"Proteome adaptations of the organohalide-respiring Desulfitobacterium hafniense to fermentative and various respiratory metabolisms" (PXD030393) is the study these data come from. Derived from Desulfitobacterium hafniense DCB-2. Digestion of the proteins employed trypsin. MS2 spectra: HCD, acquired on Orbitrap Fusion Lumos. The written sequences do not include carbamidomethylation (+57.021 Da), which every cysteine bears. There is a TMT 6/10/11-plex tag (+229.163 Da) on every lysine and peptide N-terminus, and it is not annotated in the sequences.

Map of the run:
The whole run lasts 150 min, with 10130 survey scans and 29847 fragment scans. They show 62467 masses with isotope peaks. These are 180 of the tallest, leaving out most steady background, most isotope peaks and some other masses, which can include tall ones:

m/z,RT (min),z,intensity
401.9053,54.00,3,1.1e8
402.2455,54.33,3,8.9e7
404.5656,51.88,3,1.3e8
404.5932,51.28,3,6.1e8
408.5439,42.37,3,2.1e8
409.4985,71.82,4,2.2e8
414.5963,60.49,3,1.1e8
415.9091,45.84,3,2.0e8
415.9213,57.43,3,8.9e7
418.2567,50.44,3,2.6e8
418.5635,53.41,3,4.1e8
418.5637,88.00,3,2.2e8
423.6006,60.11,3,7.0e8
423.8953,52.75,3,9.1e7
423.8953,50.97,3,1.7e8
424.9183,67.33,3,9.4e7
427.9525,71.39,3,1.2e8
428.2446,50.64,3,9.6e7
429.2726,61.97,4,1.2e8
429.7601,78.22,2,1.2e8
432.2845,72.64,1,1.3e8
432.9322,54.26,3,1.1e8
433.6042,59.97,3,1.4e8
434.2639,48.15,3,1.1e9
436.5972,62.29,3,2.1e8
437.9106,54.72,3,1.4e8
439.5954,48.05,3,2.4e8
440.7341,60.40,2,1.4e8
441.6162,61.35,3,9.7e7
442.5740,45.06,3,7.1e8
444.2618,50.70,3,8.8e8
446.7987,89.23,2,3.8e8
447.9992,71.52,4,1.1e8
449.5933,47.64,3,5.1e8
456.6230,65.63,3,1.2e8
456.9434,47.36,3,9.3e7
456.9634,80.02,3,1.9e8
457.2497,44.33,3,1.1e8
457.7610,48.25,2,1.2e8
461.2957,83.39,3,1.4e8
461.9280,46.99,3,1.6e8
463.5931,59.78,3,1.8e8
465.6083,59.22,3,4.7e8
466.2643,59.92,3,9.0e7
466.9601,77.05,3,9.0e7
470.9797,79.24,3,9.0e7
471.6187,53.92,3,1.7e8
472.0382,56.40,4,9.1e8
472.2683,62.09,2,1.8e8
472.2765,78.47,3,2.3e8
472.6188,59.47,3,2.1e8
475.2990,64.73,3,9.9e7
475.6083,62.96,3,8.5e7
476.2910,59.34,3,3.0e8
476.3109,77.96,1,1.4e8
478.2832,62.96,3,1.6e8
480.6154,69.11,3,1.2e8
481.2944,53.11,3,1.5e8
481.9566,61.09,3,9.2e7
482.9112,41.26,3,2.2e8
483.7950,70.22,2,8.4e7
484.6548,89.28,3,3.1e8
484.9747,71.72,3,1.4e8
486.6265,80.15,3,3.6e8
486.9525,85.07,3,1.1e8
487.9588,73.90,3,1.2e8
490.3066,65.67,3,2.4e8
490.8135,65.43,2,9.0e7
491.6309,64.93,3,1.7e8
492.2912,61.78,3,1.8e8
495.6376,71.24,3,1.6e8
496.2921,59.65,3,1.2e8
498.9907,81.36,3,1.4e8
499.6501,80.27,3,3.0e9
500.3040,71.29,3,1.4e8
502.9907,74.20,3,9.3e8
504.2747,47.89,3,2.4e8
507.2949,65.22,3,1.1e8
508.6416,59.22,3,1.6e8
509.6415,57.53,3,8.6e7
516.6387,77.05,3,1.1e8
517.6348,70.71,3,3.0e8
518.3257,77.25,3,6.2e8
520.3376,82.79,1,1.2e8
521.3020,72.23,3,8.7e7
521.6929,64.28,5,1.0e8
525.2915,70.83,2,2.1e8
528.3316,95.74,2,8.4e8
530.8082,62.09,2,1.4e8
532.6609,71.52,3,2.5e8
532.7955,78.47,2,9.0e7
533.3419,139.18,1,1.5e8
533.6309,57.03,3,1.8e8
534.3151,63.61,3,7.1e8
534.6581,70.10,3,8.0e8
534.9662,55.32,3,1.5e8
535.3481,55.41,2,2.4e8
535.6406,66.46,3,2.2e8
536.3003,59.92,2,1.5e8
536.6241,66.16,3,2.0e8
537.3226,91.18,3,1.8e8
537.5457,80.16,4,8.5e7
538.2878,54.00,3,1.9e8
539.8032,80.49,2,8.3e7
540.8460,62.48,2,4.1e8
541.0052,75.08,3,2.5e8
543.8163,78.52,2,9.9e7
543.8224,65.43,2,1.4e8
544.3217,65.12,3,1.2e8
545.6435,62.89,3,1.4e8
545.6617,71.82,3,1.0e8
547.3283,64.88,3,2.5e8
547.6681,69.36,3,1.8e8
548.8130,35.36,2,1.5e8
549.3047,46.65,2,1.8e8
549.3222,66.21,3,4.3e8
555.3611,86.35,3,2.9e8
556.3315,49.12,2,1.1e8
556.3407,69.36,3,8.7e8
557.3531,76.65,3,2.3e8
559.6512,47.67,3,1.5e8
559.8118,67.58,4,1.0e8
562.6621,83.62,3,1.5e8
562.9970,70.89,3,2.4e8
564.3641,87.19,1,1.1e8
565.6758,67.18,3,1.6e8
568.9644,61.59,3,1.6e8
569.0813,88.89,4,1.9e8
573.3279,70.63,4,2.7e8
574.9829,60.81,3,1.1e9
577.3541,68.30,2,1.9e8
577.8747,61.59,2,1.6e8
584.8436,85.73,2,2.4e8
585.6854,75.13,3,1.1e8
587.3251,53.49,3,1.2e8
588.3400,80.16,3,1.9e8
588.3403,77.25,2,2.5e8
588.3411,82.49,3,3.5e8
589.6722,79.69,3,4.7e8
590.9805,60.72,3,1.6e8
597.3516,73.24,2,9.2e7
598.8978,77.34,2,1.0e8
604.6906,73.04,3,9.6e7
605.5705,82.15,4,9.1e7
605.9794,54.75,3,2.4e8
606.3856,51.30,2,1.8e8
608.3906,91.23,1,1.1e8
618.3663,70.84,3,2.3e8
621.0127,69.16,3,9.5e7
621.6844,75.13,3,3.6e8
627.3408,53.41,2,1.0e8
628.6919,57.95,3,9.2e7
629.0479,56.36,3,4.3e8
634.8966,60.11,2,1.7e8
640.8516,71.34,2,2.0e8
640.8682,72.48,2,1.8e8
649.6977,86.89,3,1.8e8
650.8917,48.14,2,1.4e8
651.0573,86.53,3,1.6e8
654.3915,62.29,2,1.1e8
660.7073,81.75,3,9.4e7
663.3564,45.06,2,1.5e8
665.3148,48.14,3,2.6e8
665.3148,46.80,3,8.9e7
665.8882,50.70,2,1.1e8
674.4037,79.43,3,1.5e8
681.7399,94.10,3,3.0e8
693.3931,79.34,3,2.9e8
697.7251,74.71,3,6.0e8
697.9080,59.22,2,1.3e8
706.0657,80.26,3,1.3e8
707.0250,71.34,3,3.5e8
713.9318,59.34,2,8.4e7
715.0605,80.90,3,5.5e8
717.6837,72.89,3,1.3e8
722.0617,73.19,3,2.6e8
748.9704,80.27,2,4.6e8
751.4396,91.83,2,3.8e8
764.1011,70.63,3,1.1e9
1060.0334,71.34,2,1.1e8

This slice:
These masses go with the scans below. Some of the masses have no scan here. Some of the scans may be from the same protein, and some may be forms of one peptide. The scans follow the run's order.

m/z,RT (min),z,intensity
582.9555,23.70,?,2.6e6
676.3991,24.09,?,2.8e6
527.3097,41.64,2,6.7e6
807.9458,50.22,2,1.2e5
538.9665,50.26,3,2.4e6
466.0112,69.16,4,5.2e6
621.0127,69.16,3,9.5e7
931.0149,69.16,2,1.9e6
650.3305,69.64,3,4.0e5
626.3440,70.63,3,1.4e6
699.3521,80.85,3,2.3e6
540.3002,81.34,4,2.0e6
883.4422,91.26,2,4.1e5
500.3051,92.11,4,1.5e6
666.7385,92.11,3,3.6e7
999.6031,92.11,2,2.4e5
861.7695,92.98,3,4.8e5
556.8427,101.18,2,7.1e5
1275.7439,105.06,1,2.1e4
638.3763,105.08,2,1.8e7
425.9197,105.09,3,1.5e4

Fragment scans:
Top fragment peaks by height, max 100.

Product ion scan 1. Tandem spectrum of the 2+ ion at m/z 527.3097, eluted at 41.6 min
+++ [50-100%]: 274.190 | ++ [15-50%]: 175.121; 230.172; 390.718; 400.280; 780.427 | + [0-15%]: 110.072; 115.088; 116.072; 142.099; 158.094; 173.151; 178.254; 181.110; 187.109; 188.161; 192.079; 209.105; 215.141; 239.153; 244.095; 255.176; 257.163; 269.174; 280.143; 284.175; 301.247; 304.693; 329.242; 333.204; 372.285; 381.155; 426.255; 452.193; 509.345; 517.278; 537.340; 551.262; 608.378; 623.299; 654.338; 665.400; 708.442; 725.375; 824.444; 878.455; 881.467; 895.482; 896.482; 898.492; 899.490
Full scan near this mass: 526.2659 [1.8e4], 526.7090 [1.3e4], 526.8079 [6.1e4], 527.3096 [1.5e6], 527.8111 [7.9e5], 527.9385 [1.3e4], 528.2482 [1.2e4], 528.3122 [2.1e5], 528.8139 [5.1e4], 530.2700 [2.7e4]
Sequences that fit:
1. VAHAGDVR (0.99)
From: 5-methylthioadenosine/S-adenosylhomocysteine deaminase (mtaD, B8FRL9)
Fragment annotation:
- y1, 175.12
- y2, 274.19
- y5, 517.28
- y6, 654.34
- y7, 725.38
- b1, 329.24
- b2, 400.28
- b3, 537.34
- b4, 608.38
- b4^2, 304.69
- b5, 665.40
- b5^2, 333.20
- b6, 780.43
- b6^2, 390.72
- y1-17, 158.09
- y2-17, 257.16
- a1, 301.25
- a2, 372.29
- a3, 509.35
- int. AH-28, 181.11
- int. AH, 209.11
- int. AGD, 244.10
- int. AHA, 280.14
- int. HAGD, 381.16
- immonium H, 110.07
- tag ion, 230.17

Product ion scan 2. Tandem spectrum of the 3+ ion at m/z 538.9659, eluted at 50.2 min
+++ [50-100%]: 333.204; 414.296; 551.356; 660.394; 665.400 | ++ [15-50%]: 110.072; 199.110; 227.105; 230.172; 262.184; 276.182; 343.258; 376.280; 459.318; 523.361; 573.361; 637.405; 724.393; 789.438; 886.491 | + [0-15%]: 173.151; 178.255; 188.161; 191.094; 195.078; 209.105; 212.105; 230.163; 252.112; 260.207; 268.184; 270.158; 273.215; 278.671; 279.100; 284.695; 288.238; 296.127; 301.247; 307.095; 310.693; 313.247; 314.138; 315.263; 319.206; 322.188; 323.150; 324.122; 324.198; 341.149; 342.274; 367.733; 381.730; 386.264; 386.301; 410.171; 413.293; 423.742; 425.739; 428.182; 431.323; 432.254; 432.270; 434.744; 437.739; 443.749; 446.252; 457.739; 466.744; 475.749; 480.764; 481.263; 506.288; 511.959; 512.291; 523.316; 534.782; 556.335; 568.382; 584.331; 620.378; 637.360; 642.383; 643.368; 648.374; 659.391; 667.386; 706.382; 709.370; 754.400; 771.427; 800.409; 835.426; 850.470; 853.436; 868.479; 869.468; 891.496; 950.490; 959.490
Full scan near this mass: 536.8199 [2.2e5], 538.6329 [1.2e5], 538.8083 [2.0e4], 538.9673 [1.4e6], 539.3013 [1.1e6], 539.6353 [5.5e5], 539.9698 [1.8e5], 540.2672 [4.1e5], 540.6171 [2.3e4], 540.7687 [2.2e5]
Sequences that fit:
1. IAHNPESNM[Oxidation]K (0.99)
From: 5-methylthioadenosine/S-adenosylhomocysteine deaminase (mtaD, B8FRL9)
Fragment annotation:
- y1, 376.28
- y2, 523.32
- y3, 637.36
- y4, 724.39
- y5, 853.44
- y6, 950.49
- y6^2, 475.75
- b1, 343.26
- b2, 414.30
- b3, 551.36
- b3^2, 276.18
- b4, 665.40
- b4^2, 333.20
- b5^2, 381.73
- b6, 891.50
- b6^2, 446.25
- y2-64, 459.32
- y2-17, 506.29
- y3-64, 573.36
- y4-64, 660.39
- y4-18, 706.38
- y5-64, 789.44
- y5-18, 835.43
- y6-64, 886.49
- y6-64^2, 443.75
- y6-18^2, 466.74
- b4-17, 648.37
- b4-18^2, 324.20
- b6-17^2, 437.74
- b7-18^2, 480.76
- a1, 315.26
- a2, 386.30
- a3, 523.36
- a4, 637.41
- int. PE-28, 199.11
- int. AH, 209.11
- int. NP, 212.11
- int. PE, 227.11
- int. HN, 252.11
- int. PES-18, 296.13
- int. PES, 314.14
- int. AHN, 323.15
- int. NPE, 341.15
- int. NPES, 428.18
- immonium H, 110.07
- tag ion, 230.17
- b7-18^2 isotope, 481.26

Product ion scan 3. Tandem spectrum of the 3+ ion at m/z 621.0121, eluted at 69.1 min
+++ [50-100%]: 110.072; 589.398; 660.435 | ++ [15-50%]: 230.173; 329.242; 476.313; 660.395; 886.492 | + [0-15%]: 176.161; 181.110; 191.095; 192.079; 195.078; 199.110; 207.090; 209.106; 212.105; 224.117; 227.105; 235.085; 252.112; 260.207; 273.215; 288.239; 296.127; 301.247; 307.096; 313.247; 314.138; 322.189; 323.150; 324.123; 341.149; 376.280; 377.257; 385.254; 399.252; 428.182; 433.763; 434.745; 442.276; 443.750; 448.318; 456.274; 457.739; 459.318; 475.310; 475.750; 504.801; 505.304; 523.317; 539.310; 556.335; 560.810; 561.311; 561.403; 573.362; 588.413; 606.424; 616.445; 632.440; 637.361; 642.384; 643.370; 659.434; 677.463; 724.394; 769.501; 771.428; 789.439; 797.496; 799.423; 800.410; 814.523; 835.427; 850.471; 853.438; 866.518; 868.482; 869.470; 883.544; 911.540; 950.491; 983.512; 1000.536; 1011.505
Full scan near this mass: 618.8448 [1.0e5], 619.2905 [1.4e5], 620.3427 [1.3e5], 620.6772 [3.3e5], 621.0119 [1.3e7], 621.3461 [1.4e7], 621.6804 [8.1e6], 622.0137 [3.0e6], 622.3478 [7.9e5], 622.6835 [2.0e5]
Against scan 2, this peptide measures about 246.14 Da heavier. Shared peaks include that scan's y1, y2, y3, y4, y5, y6 and y6^2. Shifted by that mass, divided by the ion's charge: scan 2's b1 to 589.40 (b3 here), b2 to 660.44 (b4 here), b3 to 797.50 (b5 here), b3^2 to 399.25 (b5^2 here), b4 to 911.54 (b6 here).
Sequences that fit:
1. VFIAHNPESNM[Oxidation]K (0.99)
From: 5-methylthioadenosine/S-adenosylhomocysteine deaminase (mtaD, B8FRL9)
Fragment annotation:
- y1, 376.28
- y2, 523.32
- y3, 637.36
- y4, 724.39
- y5, 853.44
- y6, 950.49
- y6^2, 475.75
- b1, 329.24
- b2, 476.31
- b3, 589.40
- b4, 660.44
- b5, 797.50
- b5^2, 399.25
- b6, 911.54
- b6^2, 456.27
- b7^2, 504.80
- y2-64, 459.32
- y2-18, 505.30
- y3-64, 573.36
- y4-64, 660.40
- y5-64, 789.44
- y5-18, 835.43
- y6-64, 886.49
- y6-64^2, 443.75
- y7-64, 1000.54
- b8-17^2, 560.81
- a1, 301.25
- a2, 448.32
- a3, 561.40
- a4, 632.44
- a5, 769.50
- a6, 883.54
- int. AH-28, 181.11
- int. PE-28, 199.11
- int. AH, 209.11
- int. NP, 212.11
- int. HN-28, 224.12
- int. PE, 227.11
- int. HN, 252.11
- int. PES-18, 296.13
- int. PES, 314.14
- int. IAH, 322.19
- int. AHN, 323.15
- int. NPE, 341.15
- int. NPES, 428.18
- immonium H, 110.07
- tag ion, 230.17
- b8-17^2 isotope, 561.31

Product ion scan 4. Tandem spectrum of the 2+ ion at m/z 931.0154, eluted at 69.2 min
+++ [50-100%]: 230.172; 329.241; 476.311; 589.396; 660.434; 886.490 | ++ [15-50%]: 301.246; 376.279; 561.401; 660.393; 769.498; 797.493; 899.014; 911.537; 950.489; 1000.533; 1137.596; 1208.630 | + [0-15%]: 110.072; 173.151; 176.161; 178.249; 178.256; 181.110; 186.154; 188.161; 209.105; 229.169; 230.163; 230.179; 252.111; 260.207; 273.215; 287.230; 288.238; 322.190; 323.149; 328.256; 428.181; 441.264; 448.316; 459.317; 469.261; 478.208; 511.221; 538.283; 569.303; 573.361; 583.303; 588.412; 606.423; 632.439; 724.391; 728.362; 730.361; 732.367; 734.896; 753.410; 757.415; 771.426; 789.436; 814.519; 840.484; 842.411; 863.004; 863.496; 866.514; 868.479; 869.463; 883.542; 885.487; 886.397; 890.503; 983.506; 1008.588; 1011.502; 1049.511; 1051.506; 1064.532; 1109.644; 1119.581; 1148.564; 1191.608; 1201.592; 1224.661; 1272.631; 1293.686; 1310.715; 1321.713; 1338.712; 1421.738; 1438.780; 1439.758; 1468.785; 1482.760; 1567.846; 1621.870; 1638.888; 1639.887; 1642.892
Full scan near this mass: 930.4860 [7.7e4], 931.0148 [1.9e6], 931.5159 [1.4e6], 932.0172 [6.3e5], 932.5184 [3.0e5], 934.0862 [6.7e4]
The same neutral mass as scan 3, in a different charge state and at about the same time. Recurring here: scan 3's b2, b3, b4, b5, b6, y1, y4 and y6.
Sequences that fit:
1. VFIAHNPESNM[Oxidation]K (0.99)
From: 5-methylthioadenosine/S-adenosylhomocysteine deaminase (mtaD, B8FRL9)
Fragment annotation:
- y1, 376.28
- y4, 724.39
- y6, 950.49
- y7, 1064.53
- y8, 1201.59
- y9, 1272.63
- b1, 329.24
- b2, 476.31
- b3, 589.40
- b4, 660.43
- b5, 797.49
- b6, 911.54
- b7, 1008.59
- b9, 1224.66
- b10, 1338.71
- y2-64, 459.32
- y3-64, 573.36
- y4-64, 660.39
- y5-64, 789.44
- y6-64, 886.49
- y7-64, 1000.53
- y8-64, 1137.60
- y9-64, 1208.63
- y10-64, 1321.71
- y11-64, 1468.79
- a1, 301.25
- a2, 448.32
- a3, 561.40
- a4, 632.44
- a5, 769.50
- a6, 883.54
- a10, 1310.72
- p-64^2, 899.01
- int. AH-28, 181.11
- int. AH, 209.11
- int. HN, 252.11
- int. IAH, 322.19
- int. AHN, 323.15
- int. NPES, 428.18
- int. FIAH, 469.26
- int. HNPE, 478.21
- immonium H, 110.07
- tag ion, 230.17

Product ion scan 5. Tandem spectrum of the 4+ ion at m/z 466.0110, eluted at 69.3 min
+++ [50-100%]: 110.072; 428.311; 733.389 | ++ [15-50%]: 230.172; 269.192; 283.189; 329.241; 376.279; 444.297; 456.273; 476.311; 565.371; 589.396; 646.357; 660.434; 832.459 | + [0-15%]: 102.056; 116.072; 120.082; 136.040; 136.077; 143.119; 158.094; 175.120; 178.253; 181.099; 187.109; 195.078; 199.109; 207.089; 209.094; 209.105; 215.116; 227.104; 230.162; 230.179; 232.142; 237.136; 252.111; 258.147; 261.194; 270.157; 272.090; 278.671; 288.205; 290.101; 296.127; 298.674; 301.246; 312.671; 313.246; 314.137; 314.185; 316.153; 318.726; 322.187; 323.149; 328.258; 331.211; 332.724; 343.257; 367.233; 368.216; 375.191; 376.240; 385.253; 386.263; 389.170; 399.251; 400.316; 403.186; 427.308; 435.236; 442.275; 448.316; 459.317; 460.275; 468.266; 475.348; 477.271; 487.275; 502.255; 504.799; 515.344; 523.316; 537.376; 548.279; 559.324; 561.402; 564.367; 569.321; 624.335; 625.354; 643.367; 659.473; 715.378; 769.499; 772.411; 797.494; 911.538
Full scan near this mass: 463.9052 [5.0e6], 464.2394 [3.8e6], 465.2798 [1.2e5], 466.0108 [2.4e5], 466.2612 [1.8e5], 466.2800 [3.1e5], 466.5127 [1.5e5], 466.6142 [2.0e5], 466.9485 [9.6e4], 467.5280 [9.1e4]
Same neutral mass as scan 3, in a different charge state and at about the same time. Recurring here: scan 3's b4, b5, b5^2, b6, b6^2, b7^2, y1 and y2.
Sequences that fit:
1. VFIAHNPESNM[Oxidation]K (0.99)
From: 5-methylthioadenosine/S-adenosylhomocysteine deaminase (mtaD, B8FRL9)
Fragment annotation:
- y1, 376.28
- y2, 523.32
- b1, 329.24
- b2, 476.31
- b3, 589.40
- b4, 660.43
- b5, 797.49
- b5^2, 399.25
- b6, 911.54
- b6^2, 456.27
- b7^2, 504.80
- b8^2, 569.32
- y2-64, 459.32
- a1, 301.25
- a2, 448.32
- a3, 561.40
- a5, 769.50
- int. PES-18, 296.13
- int. PES, 314.14
- int. IAH, 322.19
- int. AHN, 323.15
- immonium E, 102.06
- immonium H, 110.07
- immonium F, 120.08
- tag ion, 230.17
Probably co-isolated: VVHVSSDIVGR, charge 3, m/z 466.28; its peaks: y1 175.12, y2 232.14, y3 331.21, b2 428.31, y4 444.30, y5 559.32, b3 565.37, y6 646.36, y7 733.39, y8 832.46

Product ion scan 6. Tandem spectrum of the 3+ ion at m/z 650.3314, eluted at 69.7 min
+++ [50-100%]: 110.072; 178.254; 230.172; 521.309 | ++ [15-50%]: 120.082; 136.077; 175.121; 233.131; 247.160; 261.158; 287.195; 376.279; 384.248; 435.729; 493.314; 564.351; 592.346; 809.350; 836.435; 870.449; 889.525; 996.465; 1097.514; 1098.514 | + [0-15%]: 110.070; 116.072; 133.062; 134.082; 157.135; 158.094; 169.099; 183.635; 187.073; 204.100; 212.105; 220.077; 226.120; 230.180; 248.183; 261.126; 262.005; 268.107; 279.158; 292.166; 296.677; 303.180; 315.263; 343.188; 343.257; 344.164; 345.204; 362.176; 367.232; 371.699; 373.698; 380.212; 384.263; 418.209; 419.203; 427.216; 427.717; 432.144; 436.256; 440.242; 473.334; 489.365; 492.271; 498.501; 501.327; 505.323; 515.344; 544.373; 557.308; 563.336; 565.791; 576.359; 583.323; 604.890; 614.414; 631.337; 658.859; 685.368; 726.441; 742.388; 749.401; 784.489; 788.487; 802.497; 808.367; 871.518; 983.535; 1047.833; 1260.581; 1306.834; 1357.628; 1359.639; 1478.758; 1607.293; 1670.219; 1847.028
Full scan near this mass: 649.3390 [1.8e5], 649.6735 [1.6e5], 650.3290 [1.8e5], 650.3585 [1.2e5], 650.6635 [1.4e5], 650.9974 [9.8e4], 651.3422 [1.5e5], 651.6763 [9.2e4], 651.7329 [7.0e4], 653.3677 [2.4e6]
Sequences that fit:
1. GPHAPYTCSGEFLQR (0.99)
From: 5-methylthioadenosine/S-adenosylhomocysteine deaminase (mtaD, B8FRL9)
Fragment annotation:
- y1, 175.12
- y2, 303.18
- y4, 563.34
- y6, 749.40
- y7, 836.44
- y8, 996.47
- y9, 1097.51
- y10, 1260.58
- y11, 1357.63
- b1, 287.20
- b2, 384.25
- b3, 521.31
- b3^2, 261.16
- b4, 592.35
- b4^2, 296.68
- b5^2, 345.20
- y1-17, 158.09
- a3, 493.31
- a4, 564.35
- int. PYT-18, 344.16
- int. PYT, 362.18
- immonium H, 110.07
- immonium F, 120.08
- immonium Y, 136.08
- tag ion, 230.17
- y9 isotope, 1098.51

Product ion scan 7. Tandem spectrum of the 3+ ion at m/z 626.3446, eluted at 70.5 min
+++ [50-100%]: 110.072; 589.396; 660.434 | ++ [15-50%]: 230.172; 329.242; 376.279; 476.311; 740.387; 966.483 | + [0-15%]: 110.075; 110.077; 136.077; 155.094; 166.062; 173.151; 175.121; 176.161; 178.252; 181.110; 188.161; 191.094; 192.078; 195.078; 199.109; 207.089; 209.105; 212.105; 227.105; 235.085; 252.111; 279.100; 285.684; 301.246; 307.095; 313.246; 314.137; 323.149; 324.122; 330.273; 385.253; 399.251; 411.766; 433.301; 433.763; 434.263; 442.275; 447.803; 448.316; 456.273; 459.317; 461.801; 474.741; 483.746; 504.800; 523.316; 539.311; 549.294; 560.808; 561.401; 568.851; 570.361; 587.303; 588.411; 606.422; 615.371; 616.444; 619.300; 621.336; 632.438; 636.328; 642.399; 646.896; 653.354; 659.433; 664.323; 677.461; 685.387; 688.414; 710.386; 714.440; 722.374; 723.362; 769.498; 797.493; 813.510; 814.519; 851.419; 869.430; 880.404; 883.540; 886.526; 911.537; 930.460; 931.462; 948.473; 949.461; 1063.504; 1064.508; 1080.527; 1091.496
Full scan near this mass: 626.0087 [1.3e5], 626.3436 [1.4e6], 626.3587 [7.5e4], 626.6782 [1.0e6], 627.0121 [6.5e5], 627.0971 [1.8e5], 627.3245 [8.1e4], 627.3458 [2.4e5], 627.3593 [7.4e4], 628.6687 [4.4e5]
Compared with scan 4, the neutral mass is about 16.00 Da heavier. The peaks in common include scan 4's b1, b2, b3, b4, b5, b6 and y1. Moved by the same mass: that scan's y4 to 740.39, y6 to 966.48, y7 to 1080.53.
Sequences that fit:
1. VFIAHNPESNM[Dioxidation]K (0.90)
From: 5-methylthioadenosine/S-adenosylhomocysteine deaminase (mtaD, B8FRL9)
Fragment annotation:
- y1, 376.28
- y2, 539.31
- y3, 653.35
- y4, 740.39
- y5, 869.43
- y6, 966.48
- y6^2, 483.75
- y7, 1080.53
- b1, 329.24
- b2, 476.31
- b3, 589.40
- b4, 660.43
- b5, 797.49
- b5^2, 399.25
- b6, 911.54
- b6^2, 456.27
- b7^2, 504.80
- y3-17, 636.33
- y4-18, 722.37
- y4-17, 723.36
- y5-18, 851.42
- y6-18, 948.47
- y6-17, 949.46
- y6-18^2, 474.74
- y7-17, 1063.50
- b8-17^2, 560.81
- a1, 301.25
- a2, 448.32
- a3, 561.40
- a4, 632.44
- a5, 769.50
- a6, 883.54
- int. AH-28, 181.11
- int. PE-28, 199.11
- int. AH, 209.11
- int. NP, 212.11
- int. PE, 227.11
- int. HN, 252.11
- int. PES, 314.14
- int. AHN, 323.15
- immonium H, 110.07
- tag ion, 230.17
- y7-17 isotope, 1064.51

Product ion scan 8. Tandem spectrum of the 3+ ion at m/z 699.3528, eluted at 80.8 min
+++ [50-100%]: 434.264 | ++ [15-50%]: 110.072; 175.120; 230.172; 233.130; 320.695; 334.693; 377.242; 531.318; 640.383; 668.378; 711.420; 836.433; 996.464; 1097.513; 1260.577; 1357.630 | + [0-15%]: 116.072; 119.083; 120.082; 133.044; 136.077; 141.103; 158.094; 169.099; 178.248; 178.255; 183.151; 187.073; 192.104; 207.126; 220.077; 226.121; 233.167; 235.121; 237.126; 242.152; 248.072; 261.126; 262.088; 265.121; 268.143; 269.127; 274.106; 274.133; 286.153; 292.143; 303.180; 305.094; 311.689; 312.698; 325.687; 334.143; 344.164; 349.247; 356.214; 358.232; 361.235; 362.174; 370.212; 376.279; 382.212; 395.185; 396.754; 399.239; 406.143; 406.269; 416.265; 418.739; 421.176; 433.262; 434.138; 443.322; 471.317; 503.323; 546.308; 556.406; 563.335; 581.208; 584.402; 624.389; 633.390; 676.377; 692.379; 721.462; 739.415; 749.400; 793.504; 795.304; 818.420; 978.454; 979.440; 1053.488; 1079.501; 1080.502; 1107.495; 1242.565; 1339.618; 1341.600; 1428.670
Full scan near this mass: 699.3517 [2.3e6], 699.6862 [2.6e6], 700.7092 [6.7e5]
Relative to scan 6, this peptide measures about 147.06 Da heavier. Shared peaks include that scan's y2, y4, y6, y7, y8, y9, y10 and y11. Moved by the same mass, divided by the ion's charge: scan 6's b1 to 434.26 (b2 here), b2 to 531.32 (b3 here), b3 to 668.38 (b4 here), b3^2 to 334.69 (b4^2 here), b4 to 739.42 (b5 here).
Sequences that fit:
1. FGPHAPYTCSGEFLQR (0.99)
From: 5-methylthioadenosine/S-adenosylhomocysteine deaminase (mtaD, B8FRL9)
Fragment annotation:
- y1, 175.12
- y2, 303.18
- y3, 416.27
- y4, 563.34
- y5, 692.38
- y6, 749.40
- y7, 836.43
- y8, 996.46
- y9, 1097.51
- y10, 1260.58
- y11, 1357.63
- y12, 1428.67
- b1, 377.24
- b2, 434.26
- b3, 531.32
- b4, 668.38
- b4^2, 334.69
- b5, 739.42
- b5^2, 370.21
- b6^2, 418.74
- y1-17, 158.09
- y2-17, 286.15
- y3-17, 399.24
- y4-17, 546.31
- y7-18, 818.42
- y8-18, 978.45
- y8-17, 979.44
- y9-18, 1079.50
- y10-18, 1242.57
- y11-18, 1339.62
- b4-18^2, 325.69
- a1, 349.25
- a2, 406.27
- a3, 503.32
- a4, 640.38
- a5, 711.42
- int. AP-28, 141.10
- int. AP, 169.10
- int. GE, 187.07
- int. PH-28, 207.13
- int. CS-28, 220.08
- int. PY-28, 233.13
- int. PH, 235.12
- int. YT-28, 237.13
- int. LQ, 242.15
- int. CS, 248.07
- int. PY, 261.13
- int. TC, 262.09
- int. YT, 265.12
- int. SGE, 274.11
- int. GPH, 292.14
- int. CSG, 305.09
- int. GEF, 334.14
- int. PYT-18, 344.16
- int. PYT, 362.17
- int. TCSG, 406.14
- int. SGEF, 421.18
- int. CSGE, 434.14
- immonium H, 110.07
- immonium F, 120.08
- immonium C(cam), 133.04
- immonium Y, 136.08
- tag ion, 230.17
- y9-18 isotope, 1080.50

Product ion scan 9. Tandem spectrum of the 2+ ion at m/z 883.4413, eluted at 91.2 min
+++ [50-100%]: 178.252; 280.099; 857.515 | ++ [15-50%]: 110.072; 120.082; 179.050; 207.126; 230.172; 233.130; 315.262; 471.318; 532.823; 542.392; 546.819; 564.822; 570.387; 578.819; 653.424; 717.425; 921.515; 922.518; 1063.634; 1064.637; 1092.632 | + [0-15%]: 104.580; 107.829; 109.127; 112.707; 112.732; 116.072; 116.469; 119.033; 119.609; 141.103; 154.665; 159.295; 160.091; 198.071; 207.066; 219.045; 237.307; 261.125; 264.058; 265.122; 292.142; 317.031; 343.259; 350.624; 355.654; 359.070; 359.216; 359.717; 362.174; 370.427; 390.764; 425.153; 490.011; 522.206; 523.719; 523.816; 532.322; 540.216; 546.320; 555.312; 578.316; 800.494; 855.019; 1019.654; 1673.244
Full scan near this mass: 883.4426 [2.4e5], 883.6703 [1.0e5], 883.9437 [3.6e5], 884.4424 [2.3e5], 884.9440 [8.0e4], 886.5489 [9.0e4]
Sequences that fit:
1. IQVM[Oxidation]FGPHAPYTC (0.99)
From: 5-methylthioadenosine/S-adenosylhomocysteine deaminase (mtaD, B8FRL9)
Fragment annotation:
- y1, 179.05
- y2, 280.10
- y4, 540.22
- b1, 343.26
- b2, 471.32
- b3, 570.39
- b4, 717.43
- b6, 921.52
- b8^2, 578.32
- y3-18, 425.15
- y4-18, 522.21
- b4-64, 653.42
- b5-64, 800.49
- b6-64, 857.52
- a1, 315.26
- a3, 542.39
- int. GPH, 292.14
- int. PYT, 362.17
- immonium H, 110.07
- immonium F, 120.08
- tag ion, 230.17

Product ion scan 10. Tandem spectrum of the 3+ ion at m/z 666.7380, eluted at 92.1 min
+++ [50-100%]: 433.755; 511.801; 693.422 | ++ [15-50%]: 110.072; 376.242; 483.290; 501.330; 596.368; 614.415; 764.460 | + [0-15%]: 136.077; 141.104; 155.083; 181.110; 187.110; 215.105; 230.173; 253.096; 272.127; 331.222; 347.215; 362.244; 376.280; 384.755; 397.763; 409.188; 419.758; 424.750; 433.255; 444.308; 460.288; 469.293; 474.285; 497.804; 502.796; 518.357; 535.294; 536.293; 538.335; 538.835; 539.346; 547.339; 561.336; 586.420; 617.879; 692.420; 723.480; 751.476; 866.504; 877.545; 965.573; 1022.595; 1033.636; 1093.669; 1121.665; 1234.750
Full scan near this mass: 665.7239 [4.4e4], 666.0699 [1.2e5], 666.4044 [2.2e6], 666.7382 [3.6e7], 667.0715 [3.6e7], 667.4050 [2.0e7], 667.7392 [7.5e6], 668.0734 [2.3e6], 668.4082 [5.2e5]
Sequences that fit:
1. TLGLHDVGVLAPGYK (0.99)
From: 5-methylthioadenosine/S-adenosylhomocysteine deaminase (mtaD, B8FRL9)
Fragment annotation:
- y1, 376.28
- y2, 539.35
- y3, 596.37
- y4, 693.42
- y4^2, 347.22
- y5, 764.46
- y6, 877.55
- y8, 1033.64
- b1, 331.22
- b2, 444.31
- b3, 501.33
- b4, 614.42
- b5, 751.48
- b5^2, 376.24
- b6, 866.50
- b6^2, 433.76
- b7, 965.57
- b7^2, 483.29
- b8, 1022.60
- b8^2, 511.80
- b9, 1121.67
- b9^2, 561.34
- b10, 1234.75
- b10^2, 617.88
- b6-18^2, 424.75
- b7-18^2, 474.29
- b8-18^2, 502.80
- a4, 586.42
- a5, 723.48
- a9, 1093.67
- int. PG, 155.08
- int. DV-28, 187.11
- int. DV, 215.11
- int. HD, 253.10
- int. DVG, 272.13
- int. HDVG, 409.19
- immonium H, 110.07
- immonium Y, 136.08
- tag ion, 230.17

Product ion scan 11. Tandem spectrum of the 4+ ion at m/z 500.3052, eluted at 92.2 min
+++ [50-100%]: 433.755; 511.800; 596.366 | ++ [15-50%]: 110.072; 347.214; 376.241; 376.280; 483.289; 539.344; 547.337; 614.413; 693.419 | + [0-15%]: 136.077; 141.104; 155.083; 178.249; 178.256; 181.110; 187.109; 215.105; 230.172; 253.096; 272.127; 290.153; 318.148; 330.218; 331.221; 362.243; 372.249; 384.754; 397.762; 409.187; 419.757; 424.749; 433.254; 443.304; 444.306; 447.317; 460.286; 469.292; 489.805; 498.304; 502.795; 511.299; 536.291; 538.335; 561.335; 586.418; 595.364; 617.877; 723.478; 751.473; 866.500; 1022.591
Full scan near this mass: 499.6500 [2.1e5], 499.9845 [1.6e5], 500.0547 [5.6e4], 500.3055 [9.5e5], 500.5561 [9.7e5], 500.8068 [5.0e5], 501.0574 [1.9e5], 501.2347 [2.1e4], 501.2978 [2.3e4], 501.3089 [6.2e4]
The same neutral mass as scan 10, at another charge and at about the same time. Recurring here: that scan's b8^2, b9^2, b10^2, y1, y2, y3, y4 and y4^2.
Sequences that fit:
1. TLGLHDVGVLAPGYK (0.99)
From: 5-methylthioadenosine/S-adenosylhomocysteine deaminase (mtaD, B8FRL9)
Fragment annotation:
- y1, 376.28
- y2, 539.34
- y3, 596.37
- y4, 693.42
- y4^2, 347.21
- b1, 331.22
- b2, 444.31
- b4, 614.41
- b5, 751.47
- b5^2, 376.24
- b6, 866.50
- b6^2, 433.76
- b7^2, 483.29
- b8, 1022.59
- b8^2, 511.80
- b9^2, 561.34
- b10^2, 617.88
- b6-18^2, 424.75
- b8-18^2, 502.80
- a4, 586.42
- a5, 723.48
- int. PG, 155.08
- int. DV-28, 187.11
- int. DV, 215.11
- int. HD, 253.10
- int. DVG, 272.13
- int. PGY, 318.15
- int. HDVG, 409.19
- immonium H, 110.07
- immonium Y, 136.08
- tag ion, 230.17

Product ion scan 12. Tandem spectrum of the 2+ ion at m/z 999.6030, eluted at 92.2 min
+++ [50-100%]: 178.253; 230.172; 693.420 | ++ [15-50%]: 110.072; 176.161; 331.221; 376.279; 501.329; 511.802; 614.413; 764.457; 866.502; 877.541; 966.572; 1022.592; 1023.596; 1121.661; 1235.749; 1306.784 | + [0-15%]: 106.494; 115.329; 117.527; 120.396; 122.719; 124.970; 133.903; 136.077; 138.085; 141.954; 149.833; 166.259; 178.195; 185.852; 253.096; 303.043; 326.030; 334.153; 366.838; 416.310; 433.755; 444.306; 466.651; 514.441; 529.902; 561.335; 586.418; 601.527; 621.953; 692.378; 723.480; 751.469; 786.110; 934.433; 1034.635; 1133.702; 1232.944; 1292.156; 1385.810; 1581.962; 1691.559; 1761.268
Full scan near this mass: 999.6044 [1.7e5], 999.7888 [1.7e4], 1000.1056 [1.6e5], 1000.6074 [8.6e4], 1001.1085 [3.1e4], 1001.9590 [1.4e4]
The same neutral mass as scan 11, at another charge and at about the same time. The peaks in common include that scan's b4, b5, b6, b8, b8^2, b9^2, y1 and y4.
Sequences that fit:
1. TLGLHDVGVLAPGYK (0.99)
From: 5-methylthioadenosine/S-adenosylhomocysteine deaminase (mtaD, B8FRL9)
Fragment annotation:
- y1, 376.28
- y4, 693.42
- y5, 764.46
- y6, 877.54
- b1, 331.22
- b2, 444.31
- b3, 501.33
- b4, 614.41
- b5, 751.47
- b6, 866.50
- b8, 1022.59
- b8^2, 511.80
- b9, 1121.66
- b9^2, 561.34
- a2, 416.31
- a4, 586.42
- a5, 723.48
- int. HD, 253.10
- immonium H, 110.07
- immonium Y, 136.08
- tag ion, 230.17
- b8 isotope, 1023.60

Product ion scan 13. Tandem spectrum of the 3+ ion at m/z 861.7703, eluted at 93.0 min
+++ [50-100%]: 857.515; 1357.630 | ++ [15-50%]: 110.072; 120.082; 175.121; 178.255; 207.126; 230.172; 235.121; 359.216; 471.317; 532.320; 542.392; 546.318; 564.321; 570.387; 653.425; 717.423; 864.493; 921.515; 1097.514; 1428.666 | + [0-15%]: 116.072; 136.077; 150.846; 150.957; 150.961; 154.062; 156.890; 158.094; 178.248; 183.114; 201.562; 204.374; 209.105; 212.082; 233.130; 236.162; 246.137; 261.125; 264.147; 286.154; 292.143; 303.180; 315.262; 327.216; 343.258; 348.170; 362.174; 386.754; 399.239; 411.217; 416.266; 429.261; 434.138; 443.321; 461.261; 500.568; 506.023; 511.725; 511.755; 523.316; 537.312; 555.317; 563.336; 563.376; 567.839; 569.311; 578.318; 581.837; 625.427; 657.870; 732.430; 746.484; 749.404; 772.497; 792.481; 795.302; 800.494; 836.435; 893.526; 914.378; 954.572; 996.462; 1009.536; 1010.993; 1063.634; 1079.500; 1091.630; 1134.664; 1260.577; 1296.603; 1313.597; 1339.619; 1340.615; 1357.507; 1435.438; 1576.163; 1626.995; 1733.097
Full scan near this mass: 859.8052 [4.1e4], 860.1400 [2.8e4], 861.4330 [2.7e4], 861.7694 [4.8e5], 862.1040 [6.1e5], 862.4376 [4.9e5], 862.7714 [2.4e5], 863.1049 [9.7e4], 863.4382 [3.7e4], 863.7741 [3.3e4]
Against scan 9, the neutral mass is about 817.42 Da heavier. Shared peaks include scan 9's b1, b2, b3, b4, b6 and b8^2. Moved by the same mass: scan 9's y1 to 996.46 (y8 here), y2 to 1097.51 (y9 here), y4 to 1357.63 (y11 here).
Sequences that fit:
1. IQVM[Oxidation]FGPHAPYTCSGEFLQR (0.99)
From: 5-methylthioadenosine/S-adenosylhomocysteine deaminase (mtaD, B8FRL9)
Fragment annotation:
- y1, 175.12
- y2, 303.18
- y3, 416.27
- y4, 563.34
- y6, 749.40
- y7, 836.44
- y8, 996.46
- y9, 1097.51
- y10, 1260.58
- y11, 1357.63
- y12, 1428.67
- b1, 343.26
- b2, 471.32
- b3, 570.39
- b4, 717.42
- b5, 864.49
- b6, 921.52
- b8^2, 578.32
- b16^2, 1010.99
- y1-17, 158.09
- y2-17, 286.15
- y3-17, 399.24
- y9-18, 1079.50
- y11-18, 1339.62
- y11-17, 1340.62
- b4-64, 653.43
- b5-64, 800.49
- b6-64, 857.52
- b7-64, 954.57
- b8-64, 1091.63
- b8-18^2, 569.31
- a1, 315.26
- a2, 443.32
- a3, 542.39
- a6, 893.53
- int. PH-28, 207.13
- int. HA, 209.11
- int. PY-28, 233.13
- int. PH, 235.12
- int. PY, 261.13
- int. GPH, 292.14
- int. PYT, 362.17
- int. CSGE, 434.14
- immonium H, 110.07
- immonium F, 120.08
- immonium Y, 136.08
- tag ion, 230.17

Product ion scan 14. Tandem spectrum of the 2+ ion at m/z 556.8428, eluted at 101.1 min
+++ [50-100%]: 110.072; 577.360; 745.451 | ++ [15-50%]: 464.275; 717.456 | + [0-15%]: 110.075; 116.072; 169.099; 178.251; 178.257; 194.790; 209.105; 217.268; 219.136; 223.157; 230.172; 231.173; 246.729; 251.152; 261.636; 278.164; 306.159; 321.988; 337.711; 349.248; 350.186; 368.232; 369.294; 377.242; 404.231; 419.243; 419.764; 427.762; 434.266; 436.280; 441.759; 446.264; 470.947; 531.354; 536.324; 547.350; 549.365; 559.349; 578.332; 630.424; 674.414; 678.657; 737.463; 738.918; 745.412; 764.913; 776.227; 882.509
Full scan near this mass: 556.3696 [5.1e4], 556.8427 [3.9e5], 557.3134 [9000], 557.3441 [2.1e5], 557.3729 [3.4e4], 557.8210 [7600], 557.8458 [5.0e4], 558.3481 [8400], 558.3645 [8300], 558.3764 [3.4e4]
Sequences that fit:
1. FSIPAHLV (0.98)
From: 5-methylthioadenosine/S-adenosylhomocysteine deaminase (mtaD, B8FRL9)
Fragment annotation:
- y2, 231.17
- y3, 368.23
- y5, 536.32
- b1, 377.24
- b2, 464.28
- b3, 577.36
- b4, 674.41
- b5, 745.45
- b6, 882.51
- b6^2, 441.76
- b2-18, 446.26
- b3-18, 559.35
- a1, 349.25
- a2, 436.28
- a3, 549.37
- a5, 717.46
- int. PA, 169.10
- int. AH, 209.11
- int. HL-28, 223.16
- int. HL, 251.15
- int. PAH, 306.16
- int. IPAH, 419.24
- immonium H, 110.07
- tag ion, 230.17

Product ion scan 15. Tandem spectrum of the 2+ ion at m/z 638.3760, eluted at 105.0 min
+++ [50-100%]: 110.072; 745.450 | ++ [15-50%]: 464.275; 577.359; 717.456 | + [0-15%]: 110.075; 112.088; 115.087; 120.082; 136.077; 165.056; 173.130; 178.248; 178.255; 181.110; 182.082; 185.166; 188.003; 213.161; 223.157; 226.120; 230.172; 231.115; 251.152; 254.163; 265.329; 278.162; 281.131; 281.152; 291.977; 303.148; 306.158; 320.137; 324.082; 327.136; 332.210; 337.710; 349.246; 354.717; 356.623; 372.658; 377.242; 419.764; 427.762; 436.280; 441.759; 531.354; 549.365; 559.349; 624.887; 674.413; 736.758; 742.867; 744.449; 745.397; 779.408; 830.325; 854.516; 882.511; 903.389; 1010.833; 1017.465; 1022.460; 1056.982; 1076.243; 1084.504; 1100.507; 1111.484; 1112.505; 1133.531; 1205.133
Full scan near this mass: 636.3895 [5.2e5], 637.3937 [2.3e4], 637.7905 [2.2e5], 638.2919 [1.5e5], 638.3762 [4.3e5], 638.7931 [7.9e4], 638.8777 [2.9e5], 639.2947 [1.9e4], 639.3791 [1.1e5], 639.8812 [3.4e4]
Compared with scan 14, this peptide measures about 163.07 Da heavier. The peaks in common include scan 14's b1, b2, b3, b4, b5, b6 and b6^2.
Sequences that fit:
1. FSIPAHLVY (0.99)
From: 5-methylthioadenosine/S-adenosylhomocysteine deaminase (mtaD, B8FRL9)
Fragment annotation:
- y1, 182.08
- y2, 281.15
- b1, 377.24
- b2, 464.28
- b3, 577.36
- b4, 674.41
- b5, 745.45
- b6, 882.51
- b6^2, 441.76
- b3-18, 559.35
- a1, 349.25
- a2, 436.28
- a3, 549.37
- a5, 717.46
- a6, 854.52
- int. LV-28, 185.17
- int. LV, 213.16
- int. HL-28, 223.16
- int. HL, 251.15
- int. PAH, 306.16
- immonium H, 110.07
- immonium F, 120.08
- immonium Y, 136.08
- tag ion, 230.17

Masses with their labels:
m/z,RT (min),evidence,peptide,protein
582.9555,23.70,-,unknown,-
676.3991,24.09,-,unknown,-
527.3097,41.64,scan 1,VAHAGDVR,mtaD
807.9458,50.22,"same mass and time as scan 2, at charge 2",IAHNPESNM[Oxidation]K,mtaD
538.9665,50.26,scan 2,IAHNPESNM[Oxidation]K,mtaD
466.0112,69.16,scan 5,VFIAHNPESNM[Oxidation]K,mtaD
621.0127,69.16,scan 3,VFIAHNPESNM[Oxidation]K,mtaD
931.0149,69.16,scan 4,VFIAHNPESNM[Oxidation]K,mtaD
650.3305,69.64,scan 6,GPHAPYTCSGEFLQR,mtaD
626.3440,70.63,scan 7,VFIAHNPESNM[Dioxidation]K,mtaD
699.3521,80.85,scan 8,FGPHAPYTCSGEFLQR,mtaD
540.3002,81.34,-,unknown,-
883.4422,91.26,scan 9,IQVM[Oxidation]FGPHAPYTC,mtaD
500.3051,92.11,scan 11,TLGLHDVGVLAPGYK,mtaD
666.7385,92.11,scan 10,TLGLHDVGVLAPGYK,mtaD
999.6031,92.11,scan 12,TLGLHDVGVLAPGYK,mtaD
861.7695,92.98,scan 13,IQVM[Oxidation]FGPHAPYTCSGEFLQR,mtaD
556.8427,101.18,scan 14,FSIPAHLV,mtaD
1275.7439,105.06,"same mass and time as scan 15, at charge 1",FSIPAHLVY,mtaD
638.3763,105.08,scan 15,FSIPAHLVY,mtaD
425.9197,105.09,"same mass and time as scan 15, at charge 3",FSIPAHLVY,mtaD

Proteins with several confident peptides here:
- Scans 1, 2, 3, 4, 5, 6, 7, 8, 9, 10, 11, 12, 13, 14 and 15: 10 peptides of 5-methylthioadenosine/S-adenosylhomocysteine deaminase (mtaD, B8FRL9). These scans cover residues 178-197, 266-277, 346-360 and 377-393 of its 431 residues.